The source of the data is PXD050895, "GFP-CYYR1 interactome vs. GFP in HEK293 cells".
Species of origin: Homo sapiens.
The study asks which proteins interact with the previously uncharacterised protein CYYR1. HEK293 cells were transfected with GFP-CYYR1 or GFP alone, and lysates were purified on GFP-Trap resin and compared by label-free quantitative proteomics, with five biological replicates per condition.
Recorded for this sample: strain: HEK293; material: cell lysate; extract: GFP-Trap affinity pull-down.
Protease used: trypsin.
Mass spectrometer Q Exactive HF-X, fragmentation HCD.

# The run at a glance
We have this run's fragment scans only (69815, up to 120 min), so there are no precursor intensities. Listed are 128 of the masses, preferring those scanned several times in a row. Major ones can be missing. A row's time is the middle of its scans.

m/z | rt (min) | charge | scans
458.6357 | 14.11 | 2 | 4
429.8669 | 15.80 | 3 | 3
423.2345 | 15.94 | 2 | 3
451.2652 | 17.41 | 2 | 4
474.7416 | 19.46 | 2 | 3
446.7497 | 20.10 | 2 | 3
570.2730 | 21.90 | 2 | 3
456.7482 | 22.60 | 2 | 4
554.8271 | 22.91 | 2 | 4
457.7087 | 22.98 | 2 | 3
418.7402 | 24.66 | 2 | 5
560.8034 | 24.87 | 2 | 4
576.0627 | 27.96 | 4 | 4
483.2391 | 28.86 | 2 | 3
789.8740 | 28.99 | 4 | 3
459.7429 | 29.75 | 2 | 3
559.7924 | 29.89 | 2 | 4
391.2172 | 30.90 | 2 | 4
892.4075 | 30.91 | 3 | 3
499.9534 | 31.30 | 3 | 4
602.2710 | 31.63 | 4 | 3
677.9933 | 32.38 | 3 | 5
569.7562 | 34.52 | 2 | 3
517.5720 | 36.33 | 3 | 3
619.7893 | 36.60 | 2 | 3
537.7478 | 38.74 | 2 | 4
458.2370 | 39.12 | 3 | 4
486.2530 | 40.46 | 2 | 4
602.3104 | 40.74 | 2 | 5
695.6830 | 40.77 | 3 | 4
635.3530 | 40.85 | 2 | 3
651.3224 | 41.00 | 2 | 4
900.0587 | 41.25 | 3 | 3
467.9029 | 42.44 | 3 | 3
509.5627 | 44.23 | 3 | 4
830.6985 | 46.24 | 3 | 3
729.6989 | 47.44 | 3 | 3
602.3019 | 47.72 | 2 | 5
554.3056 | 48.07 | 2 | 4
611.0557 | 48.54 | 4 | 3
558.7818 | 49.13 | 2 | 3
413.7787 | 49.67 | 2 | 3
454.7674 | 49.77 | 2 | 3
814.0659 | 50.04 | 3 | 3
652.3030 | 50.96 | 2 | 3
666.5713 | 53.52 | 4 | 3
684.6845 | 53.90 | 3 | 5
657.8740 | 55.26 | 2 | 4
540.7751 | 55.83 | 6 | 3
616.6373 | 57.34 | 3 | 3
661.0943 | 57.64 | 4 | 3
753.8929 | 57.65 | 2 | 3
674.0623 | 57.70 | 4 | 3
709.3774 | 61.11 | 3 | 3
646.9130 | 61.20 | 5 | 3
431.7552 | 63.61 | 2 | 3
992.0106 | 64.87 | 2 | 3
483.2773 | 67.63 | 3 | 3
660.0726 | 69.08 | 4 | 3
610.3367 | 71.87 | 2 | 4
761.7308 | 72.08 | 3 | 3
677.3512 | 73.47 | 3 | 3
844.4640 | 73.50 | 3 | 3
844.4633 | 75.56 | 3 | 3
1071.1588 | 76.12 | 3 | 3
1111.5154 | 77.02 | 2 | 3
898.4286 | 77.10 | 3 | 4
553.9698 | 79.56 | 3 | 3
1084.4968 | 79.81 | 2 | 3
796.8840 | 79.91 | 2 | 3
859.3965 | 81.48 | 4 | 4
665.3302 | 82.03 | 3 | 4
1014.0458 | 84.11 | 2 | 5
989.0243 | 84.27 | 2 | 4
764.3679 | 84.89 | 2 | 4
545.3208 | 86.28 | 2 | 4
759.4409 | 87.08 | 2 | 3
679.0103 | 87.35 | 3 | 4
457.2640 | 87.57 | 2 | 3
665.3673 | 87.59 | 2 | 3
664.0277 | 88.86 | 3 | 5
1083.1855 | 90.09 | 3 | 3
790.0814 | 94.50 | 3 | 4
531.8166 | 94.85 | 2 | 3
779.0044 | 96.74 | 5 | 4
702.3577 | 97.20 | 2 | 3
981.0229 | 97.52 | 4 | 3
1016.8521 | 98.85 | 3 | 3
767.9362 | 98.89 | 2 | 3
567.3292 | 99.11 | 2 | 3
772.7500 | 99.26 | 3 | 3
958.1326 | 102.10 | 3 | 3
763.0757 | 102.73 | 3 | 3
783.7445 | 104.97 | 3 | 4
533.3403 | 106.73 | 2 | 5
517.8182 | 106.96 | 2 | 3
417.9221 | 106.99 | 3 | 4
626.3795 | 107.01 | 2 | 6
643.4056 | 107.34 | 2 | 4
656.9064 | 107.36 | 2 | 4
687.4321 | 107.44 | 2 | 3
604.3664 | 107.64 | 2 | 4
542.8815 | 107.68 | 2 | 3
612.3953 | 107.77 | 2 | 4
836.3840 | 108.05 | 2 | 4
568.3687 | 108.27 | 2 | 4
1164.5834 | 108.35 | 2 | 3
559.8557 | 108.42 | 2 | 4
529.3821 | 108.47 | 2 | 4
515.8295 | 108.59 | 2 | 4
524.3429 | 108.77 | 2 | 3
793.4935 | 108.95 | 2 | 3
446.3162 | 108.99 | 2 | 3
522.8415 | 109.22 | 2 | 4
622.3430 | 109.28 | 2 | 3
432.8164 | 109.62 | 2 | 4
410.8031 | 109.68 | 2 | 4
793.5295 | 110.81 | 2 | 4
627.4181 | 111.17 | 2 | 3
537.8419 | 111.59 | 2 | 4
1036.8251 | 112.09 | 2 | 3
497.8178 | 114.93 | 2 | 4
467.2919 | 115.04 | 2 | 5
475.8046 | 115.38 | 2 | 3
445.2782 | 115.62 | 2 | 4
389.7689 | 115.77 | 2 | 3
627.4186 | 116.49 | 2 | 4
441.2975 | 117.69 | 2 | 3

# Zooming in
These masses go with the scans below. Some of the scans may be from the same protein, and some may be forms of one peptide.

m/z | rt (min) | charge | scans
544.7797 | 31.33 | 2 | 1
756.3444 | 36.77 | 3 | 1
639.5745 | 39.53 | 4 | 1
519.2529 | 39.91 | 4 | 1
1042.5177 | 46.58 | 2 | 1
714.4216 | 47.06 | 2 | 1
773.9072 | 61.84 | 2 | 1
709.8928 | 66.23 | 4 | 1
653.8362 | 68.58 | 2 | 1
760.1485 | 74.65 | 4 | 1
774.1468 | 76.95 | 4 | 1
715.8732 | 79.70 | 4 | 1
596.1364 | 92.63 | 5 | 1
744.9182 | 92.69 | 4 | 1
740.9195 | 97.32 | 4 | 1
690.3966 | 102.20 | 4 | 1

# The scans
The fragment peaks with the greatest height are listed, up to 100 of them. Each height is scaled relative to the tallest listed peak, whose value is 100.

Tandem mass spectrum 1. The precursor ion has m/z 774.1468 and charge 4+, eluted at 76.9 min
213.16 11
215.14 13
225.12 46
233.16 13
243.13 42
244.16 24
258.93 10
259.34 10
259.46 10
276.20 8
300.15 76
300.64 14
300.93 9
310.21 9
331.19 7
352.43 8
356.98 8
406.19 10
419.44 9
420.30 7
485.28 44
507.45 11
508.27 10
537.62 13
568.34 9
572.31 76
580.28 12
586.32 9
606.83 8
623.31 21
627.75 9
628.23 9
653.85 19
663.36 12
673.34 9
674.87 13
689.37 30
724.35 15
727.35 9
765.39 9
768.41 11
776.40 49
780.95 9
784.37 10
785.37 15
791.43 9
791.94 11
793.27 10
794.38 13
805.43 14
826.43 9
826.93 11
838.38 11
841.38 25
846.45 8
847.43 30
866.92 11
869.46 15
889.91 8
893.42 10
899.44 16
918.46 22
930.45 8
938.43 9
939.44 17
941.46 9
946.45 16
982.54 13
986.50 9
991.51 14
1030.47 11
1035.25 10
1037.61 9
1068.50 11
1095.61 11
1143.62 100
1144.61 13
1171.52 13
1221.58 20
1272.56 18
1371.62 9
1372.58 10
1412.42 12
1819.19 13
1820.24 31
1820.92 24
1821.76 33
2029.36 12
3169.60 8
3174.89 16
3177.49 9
Top candidate: [+42.0106]-SIGVPIKVLHEAEGHIVTCETNTGEVYR (probable, 90%)
Protein: Small nuclear ribonucleoprotein Sm D3 (SNRPD3, P62318)
Peak annotations: a2 = 215.14, b2-H2O = 225.12, b2 = 243.13, b3 = 300.15, y5 = 623.31, y6 = 724.35, b15++ = 805.43, y8 = 939.44, y9 = 1068.50, y10 = 1171.52, y11 = 1272.56, y12 = 1371.62

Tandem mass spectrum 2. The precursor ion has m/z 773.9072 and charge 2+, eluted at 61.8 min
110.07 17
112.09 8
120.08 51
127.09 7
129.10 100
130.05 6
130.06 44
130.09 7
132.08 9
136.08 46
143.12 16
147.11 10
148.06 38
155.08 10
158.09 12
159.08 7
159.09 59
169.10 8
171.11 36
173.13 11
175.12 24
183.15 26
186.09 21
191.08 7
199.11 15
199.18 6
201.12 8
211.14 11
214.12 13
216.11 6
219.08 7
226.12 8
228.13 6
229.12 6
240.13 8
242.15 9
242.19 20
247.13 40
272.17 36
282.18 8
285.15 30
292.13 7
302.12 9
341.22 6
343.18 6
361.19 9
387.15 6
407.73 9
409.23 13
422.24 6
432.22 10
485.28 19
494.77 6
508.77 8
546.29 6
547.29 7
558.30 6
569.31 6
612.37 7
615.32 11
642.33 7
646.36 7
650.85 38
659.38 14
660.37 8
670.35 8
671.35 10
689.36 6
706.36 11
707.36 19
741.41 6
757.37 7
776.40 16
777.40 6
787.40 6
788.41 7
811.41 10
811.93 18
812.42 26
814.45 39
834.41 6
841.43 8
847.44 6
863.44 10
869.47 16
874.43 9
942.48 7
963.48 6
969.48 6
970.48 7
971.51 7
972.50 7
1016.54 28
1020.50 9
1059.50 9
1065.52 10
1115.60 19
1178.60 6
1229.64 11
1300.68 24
Top candidate: LKLQEEQFVNAVE (confident, 99%)
Protein: Xaa-Arg dipeptidase (PM20D2, Q8IYS1)
Peak annotations: imm F = 120.08, y1-H2O = 130.05, y1 = 148.06, y2-H2O = 229.12, b2 = 242.19, y2 = 247.13, internal-VNA = 285.15, internal-FVN = 361.19, internal-FVNA = 432.22, b8++ = 508.77, b9++ = 558.30, b5 = 612.37, b10++ = 615.32, b11-NH3++ = 642.33, b11++ = 650.85, b6 = 741.41, b7 = 869.47, b8 = 1016.54, b9 = 1115.60, b10 = 1229.64, b11 = 1300.68

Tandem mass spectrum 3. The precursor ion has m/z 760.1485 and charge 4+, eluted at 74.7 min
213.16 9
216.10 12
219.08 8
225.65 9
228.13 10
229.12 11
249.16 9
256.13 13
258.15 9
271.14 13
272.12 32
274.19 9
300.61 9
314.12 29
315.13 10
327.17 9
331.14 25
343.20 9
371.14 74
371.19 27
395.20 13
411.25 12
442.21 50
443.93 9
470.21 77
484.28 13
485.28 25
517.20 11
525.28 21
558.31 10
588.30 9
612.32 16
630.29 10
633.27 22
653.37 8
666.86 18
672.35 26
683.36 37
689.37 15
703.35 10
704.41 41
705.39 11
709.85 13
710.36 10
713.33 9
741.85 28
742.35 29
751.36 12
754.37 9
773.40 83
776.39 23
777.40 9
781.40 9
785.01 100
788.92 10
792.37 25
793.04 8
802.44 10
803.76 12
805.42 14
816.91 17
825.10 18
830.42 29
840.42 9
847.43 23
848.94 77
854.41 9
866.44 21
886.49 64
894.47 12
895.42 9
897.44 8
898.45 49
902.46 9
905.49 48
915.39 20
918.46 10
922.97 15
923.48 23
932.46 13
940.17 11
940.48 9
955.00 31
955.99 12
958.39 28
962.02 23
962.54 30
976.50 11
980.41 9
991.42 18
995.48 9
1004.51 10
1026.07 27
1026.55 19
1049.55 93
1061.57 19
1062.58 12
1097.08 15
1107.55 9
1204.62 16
Top candidate: AMQADISQAAQILSSDPSRTHQALGILSK (probable, 90%)
Protein: Lamina-associated polypeptide 2, isoform alpha (TMPO, P42166)
Peak annotations: b3-NH3 = 314.12, b3 = 331.14, b5 = 517.20, b6 = 630.29, y13++ = 704.41, y15++ = 805.42, y16-NH3++ = 840.42, y16++ = 848.94, y17++ = 905.49, y18++ = 962.02, y19++ = 1026.07, y20++ = 1061.57, y21++ = 1097.08, y23++ = 1204.62

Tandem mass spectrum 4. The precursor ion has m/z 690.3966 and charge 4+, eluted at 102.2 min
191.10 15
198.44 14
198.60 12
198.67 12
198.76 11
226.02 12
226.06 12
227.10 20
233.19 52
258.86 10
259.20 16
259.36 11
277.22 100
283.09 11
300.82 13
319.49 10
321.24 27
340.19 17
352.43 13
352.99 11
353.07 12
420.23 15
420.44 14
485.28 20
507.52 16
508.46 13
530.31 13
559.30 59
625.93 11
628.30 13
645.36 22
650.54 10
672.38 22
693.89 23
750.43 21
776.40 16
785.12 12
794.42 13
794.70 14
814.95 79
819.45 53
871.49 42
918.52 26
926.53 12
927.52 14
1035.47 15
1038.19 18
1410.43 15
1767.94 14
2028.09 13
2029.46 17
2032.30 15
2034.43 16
Top candidate: KAQLVVIAHDVDPIELVVFLPALCR (probable, 90%)
Protein: Large ribosomal subunit protein eL8 (RPL7A, P62424)
Peak annotations: internal-PIE = 340.19, y5 = 559.30, b12++ = 645.36, y6 = 672.38, b13++ = 693.89, b14++ = 750.43, b15++ = 814.95, y7 = 819.45, b16++ = 871.49, y8 = 918.52

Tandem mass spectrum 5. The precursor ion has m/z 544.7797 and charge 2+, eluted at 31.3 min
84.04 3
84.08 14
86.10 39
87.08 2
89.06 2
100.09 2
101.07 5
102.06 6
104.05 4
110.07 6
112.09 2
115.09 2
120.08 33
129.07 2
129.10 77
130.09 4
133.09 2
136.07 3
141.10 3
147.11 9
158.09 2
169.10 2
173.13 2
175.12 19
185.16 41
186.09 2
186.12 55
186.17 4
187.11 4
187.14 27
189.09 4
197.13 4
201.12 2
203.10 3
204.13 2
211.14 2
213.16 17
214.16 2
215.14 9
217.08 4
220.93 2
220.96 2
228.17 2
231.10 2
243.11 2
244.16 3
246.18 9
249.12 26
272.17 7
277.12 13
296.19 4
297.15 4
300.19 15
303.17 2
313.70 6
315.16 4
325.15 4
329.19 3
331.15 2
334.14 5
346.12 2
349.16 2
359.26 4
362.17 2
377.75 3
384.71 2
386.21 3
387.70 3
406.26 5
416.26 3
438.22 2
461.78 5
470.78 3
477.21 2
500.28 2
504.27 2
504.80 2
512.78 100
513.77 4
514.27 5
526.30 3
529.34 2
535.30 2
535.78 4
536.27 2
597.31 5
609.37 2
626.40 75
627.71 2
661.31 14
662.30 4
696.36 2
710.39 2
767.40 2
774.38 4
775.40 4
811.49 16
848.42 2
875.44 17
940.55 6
Top candidate: not identified

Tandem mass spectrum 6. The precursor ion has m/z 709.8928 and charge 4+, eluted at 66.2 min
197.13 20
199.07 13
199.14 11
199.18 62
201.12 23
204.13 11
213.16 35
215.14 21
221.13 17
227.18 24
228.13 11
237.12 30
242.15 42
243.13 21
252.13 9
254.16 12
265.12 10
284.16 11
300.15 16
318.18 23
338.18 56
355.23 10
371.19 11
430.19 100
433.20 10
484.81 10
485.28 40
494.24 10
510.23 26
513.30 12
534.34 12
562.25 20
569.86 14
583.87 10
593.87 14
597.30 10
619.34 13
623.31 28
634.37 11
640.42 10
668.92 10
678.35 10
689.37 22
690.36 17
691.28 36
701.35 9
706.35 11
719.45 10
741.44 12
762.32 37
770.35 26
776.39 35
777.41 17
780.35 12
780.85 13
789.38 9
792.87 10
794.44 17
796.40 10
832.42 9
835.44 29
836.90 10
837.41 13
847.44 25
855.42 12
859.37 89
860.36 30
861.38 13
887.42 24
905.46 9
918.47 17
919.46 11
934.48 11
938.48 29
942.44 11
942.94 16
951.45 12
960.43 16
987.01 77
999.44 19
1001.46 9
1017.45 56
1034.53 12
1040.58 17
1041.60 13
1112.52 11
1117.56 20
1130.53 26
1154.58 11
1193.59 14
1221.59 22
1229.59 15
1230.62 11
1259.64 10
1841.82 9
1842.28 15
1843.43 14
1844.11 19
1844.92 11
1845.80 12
Top candidate: GALEGLPRPPPPVKVVVLGTPAEEDGGGK (probable, 90%)
Protein: Xaa-Arg dipeptidase (PM20D2, Q8IYS1)
Peak annotations: y2 = 204.13, b3 = 242.15, internal-LEG = 300.15, y4 = 318.18, b4 = 371.19, y9++ = 430.19, y5 = 433.20, y6 = 562.25, y7 = 691.28, y8 = 762.32, y9 = 859.37, y10 = 960.43, y11-H2O = 999.44, y11 = 1017.45, y12-H2O = 1112.52, y12 = 1130.53, y13 = 1229.59

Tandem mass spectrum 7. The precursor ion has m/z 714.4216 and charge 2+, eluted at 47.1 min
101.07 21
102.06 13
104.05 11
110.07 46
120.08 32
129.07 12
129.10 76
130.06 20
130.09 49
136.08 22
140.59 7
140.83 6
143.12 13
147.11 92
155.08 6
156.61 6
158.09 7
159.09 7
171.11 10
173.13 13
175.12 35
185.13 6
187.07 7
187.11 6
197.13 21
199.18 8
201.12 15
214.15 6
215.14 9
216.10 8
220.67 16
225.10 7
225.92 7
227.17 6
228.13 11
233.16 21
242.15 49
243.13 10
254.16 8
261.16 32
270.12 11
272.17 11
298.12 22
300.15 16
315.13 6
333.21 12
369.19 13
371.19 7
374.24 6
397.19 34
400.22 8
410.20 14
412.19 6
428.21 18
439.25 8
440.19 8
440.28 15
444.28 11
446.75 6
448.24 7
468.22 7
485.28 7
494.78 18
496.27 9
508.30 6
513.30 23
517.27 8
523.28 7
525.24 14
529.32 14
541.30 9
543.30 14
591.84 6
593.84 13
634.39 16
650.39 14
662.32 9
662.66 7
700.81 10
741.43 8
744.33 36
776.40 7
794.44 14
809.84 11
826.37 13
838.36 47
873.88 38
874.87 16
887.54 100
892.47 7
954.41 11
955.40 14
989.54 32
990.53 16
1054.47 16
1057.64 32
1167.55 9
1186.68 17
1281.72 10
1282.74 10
Top candidate: GALEGLPRPPPPVK (confident, 99%)
Protein: Xaa-Arg dipeptidase (PM20D2, Q8IYS1)
Peak annotations: a2 = 101.07, imm E = 102.06, b2 = 129.07, y1-H2O = 129.10, y1-NH3 = 130.09, y1 = 147.11, a3 = 214.15, b3 = 242.15, internal-LEG = 300.15, b4 = 371.19, a5 = 400.22, b5-H2O = 410.20, b5 = 428.21, y4 = 440.28, y8++ = 444.28, b10++ = 494.78, a6 = 513.30, b6-H2O = 523.28, y10++ = 529.32, b6 = 541.30, b11++ = 543.30, b12++ = 591.84, y11++ = 593.84, y6 = 634.39, y12++ = 650.39, b8 = 794.44, y8 = 887.54, y10 = 1057.64, y11 = 1186.68, b13 = 1281.72, y12-NH3 = 1282.74

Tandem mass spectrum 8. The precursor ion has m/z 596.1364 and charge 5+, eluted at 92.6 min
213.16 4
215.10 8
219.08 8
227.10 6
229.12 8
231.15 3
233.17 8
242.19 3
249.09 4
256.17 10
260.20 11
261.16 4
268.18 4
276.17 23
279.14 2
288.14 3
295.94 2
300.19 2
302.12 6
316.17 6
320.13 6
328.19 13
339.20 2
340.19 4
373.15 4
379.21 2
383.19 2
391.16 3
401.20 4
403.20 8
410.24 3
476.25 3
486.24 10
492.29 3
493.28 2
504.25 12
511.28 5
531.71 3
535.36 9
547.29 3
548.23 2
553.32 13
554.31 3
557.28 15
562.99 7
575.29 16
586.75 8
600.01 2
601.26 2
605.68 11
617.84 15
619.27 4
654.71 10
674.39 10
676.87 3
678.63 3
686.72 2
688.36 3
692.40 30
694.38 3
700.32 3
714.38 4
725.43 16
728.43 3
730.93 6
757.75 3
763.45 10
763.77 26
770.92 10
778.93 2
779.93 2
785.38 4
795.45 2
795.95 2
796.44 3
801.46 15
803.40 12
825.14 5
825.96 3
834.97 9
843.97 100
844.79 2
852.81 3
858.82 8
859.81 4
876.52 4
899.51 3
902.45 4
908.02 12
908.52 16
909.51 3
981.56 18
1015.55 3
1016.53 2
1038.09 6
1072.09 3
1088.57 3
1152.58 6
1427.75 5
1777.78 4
Top candidate: ALAM[+15.9949]TALDVIFKPELLEGIREDFKLK (confident, 99%)
Protein: Xaa-Arg dipeptidase (PM20D2, Q8IYS1)
Peak annotations: internal-VI = 213.16, internal-DV = 215.10, internal-AM[+15.9949] = 219.08, internal-PE = 227.10, internal-LD = 229.12, internal-IF-CO = 233.17, y2-H2O = 242.19, internal-M[+15.9949]T = 249.09, b3 = 256.17, y2 = 260.20, internal-IF = 261.16, y4++ = 268.18, internal-FK = 276.17, internal-AM[+15.9949]T-H2O = 302.12, internal-AM[+15.9949]T = 320.13, internal-LDV = 328.19, b4-CH4SO = 339.20, internal-PEL = 340.19, internal-AM[+15.9949]TA = 391.16, internal-TALD = 401.20, b4 = 403.20, a5 = 476.25, b5-H2O = 486.24, b5 = 504.25, b6-CH4SO = 511.28, y4 = 535.36, y9++ = 553.32, b6-H2O = 557.28, y14+++ = 562.99, b6 = 575.29, y15+++ = 605.68, y10++ = 617.84, y16+++ = 654.71, y11++ = 674.39, b7 = 688.36, y17+++ = 692.40, b13++ = 694.38, y18+++ = 725.43, y12++ = 730.93, y19+++ = 763.77, b8-H2O = 785.38, y13++ = 795.45, y13++ iso1 = 795.95, y13++ iso2 = 796.44, y20+++ = 801.46, b8 = 803.40, y21+++ = 825.14, y14-H2O++ = 834.97, y14++ = 843.97, y22+++ = 858.82, y15-NH3++ = 899.51, y15++ = 908.02, y15++ iso1 = 908.52, y16++ = 981.56, b10 = 1015.55, y17++ = 1038.09

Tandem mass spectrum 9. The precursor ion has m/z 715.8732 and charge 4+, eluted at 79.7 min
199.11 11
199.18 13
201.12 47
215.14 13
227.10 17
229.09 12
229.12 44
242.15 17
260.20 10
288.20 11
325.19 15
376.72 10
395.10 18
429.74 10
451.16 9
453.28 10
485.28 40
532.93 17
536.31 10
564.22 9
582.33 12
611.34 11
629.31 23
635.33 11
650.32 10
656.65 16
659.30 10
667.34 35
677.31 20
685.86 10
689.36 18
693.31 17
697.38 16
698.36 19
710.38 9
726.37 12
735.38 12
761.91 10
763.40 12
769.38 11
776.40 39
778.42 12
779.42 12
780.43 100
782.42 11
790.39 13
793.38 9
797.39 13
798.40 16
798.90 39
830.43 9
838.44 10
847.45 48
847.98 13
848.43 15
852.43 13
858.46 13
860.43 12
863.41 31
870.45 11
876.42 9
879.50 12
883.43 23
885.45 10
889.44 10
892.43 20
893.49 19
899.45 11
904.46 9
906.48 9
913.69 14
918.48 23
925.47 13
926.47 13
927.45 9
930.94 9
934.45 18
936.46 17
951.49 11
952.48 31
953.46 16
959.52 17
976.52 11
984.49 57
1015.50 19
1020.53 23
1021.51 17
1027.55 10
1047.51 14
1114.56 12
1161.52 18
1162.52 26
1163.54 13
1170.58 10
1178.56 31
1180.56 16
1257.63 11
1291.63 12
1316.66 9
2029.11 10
Top candidate: NGGVKPNIIPSYSELIYYFRAPSM[+15.9949]K (probable, 90%)
Protein: Xaa-Arg dipeptidase (PM20D2, Q8IYS1)
Peak annotations: b3 = 229.09, internal-PNI = 325.19, internal-KPNI = 453.28, internal-PSYSE = 564.22, b7-NH3 = 650.32, y16+++ = 656.65, b7 = 667.34, internal-PSYSEL = 677.31, b8-NH3 = 763.40, b15-H2O++ = 776.40, b8 = 780.43, y7 = 852.43, y14-H2O++ = 883.43, y14++ = 892.43, y15-NH3++ = 927.45, y8-CH4SO = 951.49, y16-CH4SO++ = 952.48, y16++ = 984.49, y8 = 1015.50, y9-CH4SO = 1114.56, y9-NH3 = 1161.52, y9 = 1178.56, y10 = 1291.63

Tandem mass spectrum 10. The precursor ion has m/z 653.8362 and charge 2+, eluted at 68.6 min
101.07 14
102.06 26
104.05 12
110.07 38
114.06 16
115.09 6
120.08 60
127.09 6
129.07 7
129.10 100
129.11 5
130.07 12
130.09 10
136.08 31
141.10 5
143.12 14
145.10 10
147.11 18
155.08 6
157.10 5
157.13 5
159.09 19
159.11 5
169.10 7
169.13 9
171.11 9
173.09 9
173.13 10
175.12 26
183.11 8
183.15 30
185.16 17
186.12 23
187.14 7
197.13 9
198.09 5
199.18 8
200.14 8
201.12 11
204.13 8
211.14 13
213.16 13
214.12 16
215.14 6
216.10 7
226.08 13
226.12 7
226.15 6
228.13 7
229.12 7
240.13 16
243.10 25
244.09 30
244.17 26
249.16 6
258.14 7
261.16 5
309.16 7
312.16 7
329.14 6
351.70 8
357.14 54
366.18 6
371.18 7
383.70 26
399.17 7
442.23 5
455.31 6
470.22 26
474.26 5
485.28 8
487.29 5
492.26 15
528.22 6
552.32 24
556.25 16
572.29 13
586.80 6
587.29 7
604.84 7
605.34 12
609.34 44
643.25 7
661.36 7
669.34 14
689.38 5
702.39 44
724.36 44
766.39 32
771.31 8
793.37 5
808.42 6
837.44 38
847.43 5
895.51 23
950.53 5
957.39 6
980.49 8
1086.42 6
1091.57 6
Top candidate: [+42.0106]-AENLLDGPPNPK (confident, 99%)
Protein: CREB-binding protein (CREBBP, Q92793)
Peak annotations: imm E = 102.06, b1 = 114.06, y1-H2O = 129.10, y1-NH3 = 130.09, y1 = 147.11, y2-H2O = 226.15, b2 = 243.10, y2 = 244.17, internal-PPN = 309.16, a3 = 329.14, b3 = 357.14, internal-GPPN = 366.18, a4 = 442.23, b4 = 470.22, y5 = 552.32, y6 = 609.34, y7 = 724.36, y8 = 837.44, y9 = 950.53

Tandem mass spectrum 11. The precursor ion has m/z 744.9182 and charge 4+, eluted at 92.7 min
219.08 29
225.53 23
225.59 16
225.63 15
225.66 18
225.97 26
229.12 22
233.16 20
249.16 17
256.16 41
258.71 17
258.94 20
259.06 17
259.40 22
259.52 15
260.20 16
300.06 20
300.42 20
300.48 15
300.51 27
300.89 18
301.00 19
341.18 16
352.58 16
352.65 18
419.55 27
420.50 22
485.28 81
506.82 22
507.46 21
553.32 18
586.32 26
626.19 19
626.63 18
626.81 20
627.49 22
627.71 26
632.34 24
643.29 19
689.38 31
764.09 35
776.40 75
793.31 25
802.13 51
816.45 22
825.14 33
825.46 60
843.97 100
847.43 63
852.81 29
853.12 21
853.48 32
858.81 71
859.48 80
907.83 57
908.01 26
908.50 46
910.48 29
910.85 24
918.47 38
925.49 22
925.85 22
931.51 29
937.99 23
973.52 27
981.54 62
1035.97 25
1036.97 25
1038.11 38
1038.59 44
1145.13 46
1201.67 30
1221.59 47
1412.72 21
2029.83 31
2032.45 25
Same neutral mass as scan 8, in a different charge state and at about the same time. Recurring here: scan 8's y2, y9++, y14++, y15++, y16++, y17++, y21+++ and y22+++.
Top candidate: ALAM[+15.9949]TALDVIFKPELLEGIREDFKLK (probable, 90%)
Protein: Xaa-Arg dipeptidase (PM20D2, Q8IYS1)
Peak annotations: b3 = 256.16, y2 = 260.20, y9++ = 553.32, y21+++ = 825.14, y21+++ iso1 = 825.46, y14++ = 843.97, y22+++ = 858.81, y23+++ = 907.83, y15++ = 908.01, y24+++ = 931.51, y16++ = 981.54, y17++ = 1038.11, y19++ = 1145.13, y20++ = 1201.67

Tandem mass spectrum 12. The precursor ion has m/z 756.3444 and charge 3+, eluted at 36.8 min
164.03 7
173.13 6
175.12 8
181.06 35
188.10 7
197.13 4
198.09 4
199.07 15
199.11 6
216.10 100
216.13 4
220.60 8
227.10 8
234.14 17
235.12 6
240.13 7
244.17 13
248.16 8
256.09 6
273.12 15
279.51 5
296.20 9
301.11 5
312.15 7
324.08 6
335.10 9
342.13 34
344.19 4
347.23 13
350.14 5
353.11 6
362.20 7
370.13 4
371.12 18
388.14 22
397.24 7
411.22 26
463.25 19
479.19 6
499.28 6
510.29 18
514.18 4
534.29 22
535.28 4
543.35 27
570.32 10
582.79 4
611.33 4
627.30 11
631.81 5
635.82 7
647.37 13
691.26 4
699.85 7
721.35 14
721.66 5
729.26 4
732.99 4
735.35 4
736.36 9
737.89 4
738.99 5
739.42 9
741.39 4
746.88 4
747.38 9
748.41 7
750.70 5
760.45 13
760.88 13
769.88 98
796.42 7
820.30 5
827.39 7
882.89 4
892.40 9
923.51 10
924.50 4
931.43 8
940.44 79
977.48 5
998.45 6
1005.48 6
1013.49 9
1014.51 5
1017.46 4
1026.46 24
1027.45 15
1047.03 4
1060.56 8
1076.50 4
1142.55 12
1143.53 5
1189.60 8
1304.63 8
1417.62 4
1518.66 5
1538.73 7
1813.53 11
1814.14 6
Top candidate: SQGDPEDPHDEHYLLATQSK (confident, 99%)
Protein: Actin-related protein 8 (ACTR8, Q9H981)
Peak annotations: a2 = 188.10, b2-H2O = 198.09, b2-NH3 = 199.07, internal-PE-CO = 199.11, b2 = 216.10, y2-H2O = 216.13, internal-PE = 227.10, y2 = 234.14, internal-PH = 235.12, b3-NH3 = 256.09, b3 = 273.12, internal-QGD = 301.11, internal-DPE = 342.13, y3-H2O = 344.19, internal-DPH = 350.14, y3 = 362.20, b4-H2O = 370.13, b4-NH3 = 371.12, b4 = 388.14, y4 = 463.25, internal-EDPH = 479.19, y5 = 534.29, y6 = 647.37, internal-PEDPHD = 691.26, y12++ = 721.35, b7 = 729.26, y7 = 760.45, y13-H2O++ = 760.88, y13++ = 769.88, y14++ = 827.39, y15-H2O++ = 882.89, y8 = 923.51, y16-H2O++ = 931.43, y16++ = 940.44, b18++ = 1017.46, y18++ = 1026.46, y9 = 1060.56, y10 = 1189.60, y11 = 1304.63, y13 = 1538.73

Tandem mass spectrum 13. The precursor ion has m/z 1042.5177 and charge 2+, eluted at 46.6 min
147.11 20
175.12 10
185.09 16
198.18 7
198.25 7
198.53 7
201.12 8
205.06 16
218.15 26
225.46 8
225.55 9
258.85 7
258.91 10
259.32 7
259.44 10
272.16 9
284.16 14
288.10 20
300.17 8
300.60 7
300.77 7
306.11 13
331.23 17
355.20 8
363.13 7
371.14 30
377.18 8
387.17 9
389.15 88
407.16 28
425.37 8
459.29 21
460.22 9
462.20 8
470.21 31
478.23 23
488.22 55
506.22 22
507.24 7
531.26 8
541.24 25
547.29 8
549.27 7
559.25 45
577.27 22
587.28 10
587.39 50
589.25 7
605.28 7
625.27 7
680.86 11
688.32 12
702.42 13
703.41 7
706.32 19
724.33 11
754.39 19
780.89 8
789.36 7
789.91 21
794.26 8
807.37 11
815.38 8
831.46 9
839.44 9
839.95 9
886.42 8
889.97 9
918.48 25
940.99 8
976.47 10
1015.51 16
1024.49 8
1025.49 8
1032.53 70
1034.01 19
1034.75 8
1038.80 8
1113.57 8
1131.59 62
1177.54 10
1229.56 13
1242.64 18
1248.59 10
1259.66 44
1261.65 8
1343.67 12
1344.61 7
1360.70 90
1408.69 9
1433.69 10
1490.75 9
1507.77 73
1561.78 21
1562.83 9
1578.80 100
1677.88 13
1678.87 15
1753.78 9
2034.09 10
Top candidate: TCTTVAFTQVNSEDKGALAK (confident, 99%)
Protein: Large ribosomal subunit protein eL8 (RPL7A, P62424)
Peak annotations: y1 = 147.11, y2-NH3 = 201.12, b2 = 205.06, y2 = 218.15, b3-H2O = 288.10, b3 = 306.11, y3 = 331.23, internal-FTQ = 377.18, b4-H2O = 389.15, b4 = 407.16, y5 = 459.29, a5 = 478.23, b5-H2O = 488.22, b5 = 506.22, a6 = 549.27, b6-H2O = 559.25, b6 = 577.27, y6 = 587.39, y13++ = 680.86, y7 = 702.42, b7-H2O = 706.32, b7 = 724.33, y14++ = 754.39, y15-H2O++ = 780.89, y15++ = 789.91, b8-H2O = 807.37, y8 = 831.46, y16++ = 839.44, y17++ = 889.97, y9 = 918.48, y10-NH3 = 1015.51, y10 = 1032.53, parent-NH3++ = 1034.01, y11 = 1131.59, y12-NH3 = 1242.64, y12 = 1259.66, y13-NH3 = 1343.67, y13 = 1360.70, y14-NH3 = 1490.75, y14 = 1507.77, y15-NH3 = 1561.78, y15 = 1578.80, y16 = 1677.88, y16 iso1 = 1678.87, b17 = 1753.78

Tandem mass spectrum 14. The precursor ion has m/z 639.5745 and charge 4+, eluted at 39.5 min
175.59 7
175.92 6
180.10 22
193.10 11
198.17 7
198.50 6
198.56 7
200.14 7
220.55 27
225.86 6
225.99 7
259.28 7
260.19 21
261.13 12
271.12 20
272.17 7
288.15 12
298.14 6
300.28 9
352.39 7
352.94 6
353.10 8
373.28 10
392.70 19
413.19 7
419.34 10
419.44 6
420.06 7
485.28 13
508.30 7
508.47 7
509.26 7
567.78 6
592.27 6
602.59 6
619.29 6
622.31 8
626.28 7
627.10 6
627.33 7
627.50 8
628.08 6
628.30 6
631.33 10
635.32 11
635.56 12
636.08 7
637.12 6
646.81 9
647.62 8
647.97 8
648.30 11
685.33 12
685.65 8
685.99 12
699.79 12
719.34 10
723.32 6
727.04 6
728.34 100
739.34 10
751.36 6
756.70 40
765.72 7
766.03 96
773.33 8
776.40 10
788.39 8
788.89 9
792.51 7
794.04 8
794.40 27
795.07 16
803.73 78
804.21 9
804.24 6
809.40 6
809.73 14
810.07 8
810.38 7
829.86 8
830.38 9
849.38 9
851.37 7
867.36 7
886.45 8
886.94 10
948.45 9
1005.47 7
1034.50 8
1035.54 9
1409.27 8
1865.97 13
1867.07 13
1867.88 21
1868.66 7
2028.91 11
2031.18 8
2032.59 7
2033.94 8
Top candidate: MRPGGERPVEGGACNGRSELELLK (probable, 90%)
Protein: Xaa-Arg dipeptidase (PM20D2, Q8IYS1)
Peak annotations: y2 = 260.19, b2-NH3 = 271.12, b2 = 288.15, y3 = 373.28, b7++ = 392.70, b6 = 628.30, y11++ = 631.33, parent-NH3++++ = 635.32, b19+++ = 647.62, b20+++ = 685.33, b21+++ = 728.34, y22+++ = 756.70, b22+++ = 766.03, y15++ = 788.39, y15++ iso1 = 788.89, b23+++ = 803.73, y17++ = 886.45

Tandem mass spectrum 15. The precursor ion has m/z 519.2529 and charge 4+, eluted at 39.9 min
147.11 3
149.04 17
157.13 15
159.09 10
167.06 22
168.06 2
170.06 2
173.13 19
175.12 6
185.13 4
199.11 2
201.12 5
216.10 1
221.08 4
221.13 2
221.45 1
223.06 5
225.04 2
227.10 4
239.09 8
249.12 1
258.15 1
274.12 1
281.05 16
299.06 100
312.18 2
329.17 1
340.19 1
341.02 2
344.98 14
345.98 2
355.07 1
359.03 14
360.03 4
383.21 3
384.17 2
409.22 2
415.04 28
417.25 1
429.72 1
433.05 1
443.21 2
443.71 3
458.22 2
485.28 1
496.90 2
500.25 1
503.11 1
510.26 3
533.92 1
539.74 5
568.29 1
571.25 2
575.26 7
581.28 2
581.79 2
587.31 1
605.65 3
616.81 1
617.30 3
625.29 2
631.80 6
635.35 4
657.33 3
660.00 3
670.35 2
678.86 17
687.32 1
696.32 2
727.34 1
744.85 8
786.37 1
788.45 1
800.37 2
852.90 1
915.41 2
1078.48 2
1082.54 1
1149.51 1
Top candidate: AIWSQPELAYEEHHAHR (confident, 99%)
Protein: Xaa-Arg dipeptidase (PM20D2, Q8IYS1)
Peak annotations: a2 = 157.13, imm W = 159.09, y1 = 175.12, b2 = 185.13, y2 = 312.18, y5++ = 329.17, y3 = 383.21, y12+++ = 496.90, y8++ = 539.74, b5-H2O = 568.29, y9++ = 575.26, y10++ = 631.80, y5 = 657.33, y11-H2O++ = 687.32, y11++ = 696.32, y12++ = 744.85, y6 = 786.37, y13-NH3++ = 800.37, y7 = 915.41, y8 = 1078.48, y9 = 1149.51

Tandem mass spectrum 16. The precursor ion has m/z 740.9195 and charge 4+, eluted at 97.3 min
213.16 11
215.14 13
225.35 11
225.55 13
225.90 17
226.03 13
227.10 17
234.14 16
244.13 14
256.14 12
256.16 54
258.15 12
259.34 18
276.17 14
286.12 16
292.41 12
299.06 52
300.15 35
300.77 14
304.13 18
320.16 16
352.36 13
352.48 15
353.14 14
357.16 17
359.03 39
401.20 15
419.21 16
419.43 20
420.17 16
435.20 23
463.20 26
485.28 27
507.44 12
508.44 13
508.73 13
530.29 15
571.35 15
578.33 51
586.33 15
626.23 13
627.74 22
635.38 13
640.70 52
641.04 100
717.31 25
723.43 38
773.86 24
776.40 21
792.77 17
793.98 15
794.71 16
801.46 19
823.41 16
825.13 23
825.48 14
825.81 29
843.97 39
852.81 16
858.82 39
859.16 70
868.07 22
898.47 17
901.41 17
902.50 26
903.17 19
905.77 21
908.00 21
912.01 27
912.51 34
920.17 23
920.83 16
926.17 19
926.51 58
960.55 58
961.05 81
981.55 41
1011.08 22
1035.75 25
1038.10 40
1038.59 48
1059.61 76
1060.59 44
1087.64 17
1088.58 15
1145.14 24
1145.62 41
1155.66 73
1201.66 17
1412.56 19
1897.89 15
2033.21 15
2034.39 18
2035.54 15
Compared with scan 11, this peptide measures about 15.99 Da lighter. Shared peaks include that scan's y14++, y15++, y16++, y17++, y19++, y20++, y21+++ and y22+++. Shifted by that mass, divided by the ion's charge: scan 11's y23+++ to 902.50, y24+++ to 926.17.
Top candidate: ALAMTALDVIFKPELLEGIREDFKLK (probable, 90%)
Protein: Xaa-Arg dipeptidase (PM20D2, Q8IYS1)
Peak annotations: b3 = 256.16, y20+++ = 801.46, y21+++ = 825.13, y14++ = 843.97, y22+++ = 858.82, y22+++ iso1 = 859.16, y23+++ = 902.50, y15++ = 908.00, y24+++ = 926.17, y24+++ iso1 = 926.51, y16++ = 981.55, y17++ = 1038.10, y18++ = 1087.64, y19++ = 1145.14, y20++ = 1201.66

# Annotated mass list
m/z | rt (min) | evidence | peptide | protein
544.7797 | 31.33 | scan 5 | unknown | -
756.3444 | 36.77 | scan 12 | SQGDPEDPHDEHYLLATQSK | ACTR8
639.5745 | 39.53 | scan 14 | MRPGGERPVEGGACNGRSELELLK | PM20D2
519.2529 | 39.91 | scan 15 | AIWSQPELAYEEHHAHR | PM20D2
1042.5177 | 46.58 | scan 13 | TCTTVAFTQVNSEDKGALAK | RPL7A
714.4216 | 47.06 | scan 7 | GALEGLPRPPPPVK | PM20D2
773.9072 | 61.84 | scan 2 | LKLQEEQFVNAVE | PM20D2
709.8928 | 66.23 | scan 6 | GALEGLPRPPPPVKVVVLGTPAEEDGGGK | PM20D2
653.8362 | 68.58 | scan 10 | [+42.0106]-AENLLDGPPNPK | CREBBP
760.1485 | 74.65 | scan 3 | AMQADISQAAQILSSDPSRTHQALGILSK | TMPO
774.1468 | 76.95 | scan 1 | [+42.0106]-SIGVPIKVLHEAEGHIVTCETNTGEVYR | SNRPD3
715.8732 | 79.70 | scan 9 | NGGVKPNIIPSYSELIYYFRAPSM[+15.9949]K | PM20D2
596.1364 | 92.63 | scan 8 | ALAM[+15.9949]TALDVIFKPELLEGIREDFKLK | PM20D2
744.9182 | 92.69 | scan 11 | ALAM[+15.9949]TALDVIFKPELLEGIREDFKLK | PM20D2
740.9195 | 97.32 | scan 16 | ALAMTALDVIFKPELLEGIREDFKLK | PM20D2
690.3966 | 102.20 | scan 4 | KAQLVVIAHDVDPIELVVFLPALCR | RPL7A

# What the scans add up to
- Scans 2, 6, 7, 8, 9, 11, 14, 15 and 16: 7 peptides of Xaa-Arg dipeptidase (PM20D2, Q8IYS1). These scans cover residues 1-24, 44-60, 142-170, 257-281 and 400-436 of its 436 residues.
- Scans 4 and 13: 2 peptides of Large ribosomal subunit protein eL8 (RPL7A, P62424). These scans cover residues 151-175 and 198-217 of its 266 residues.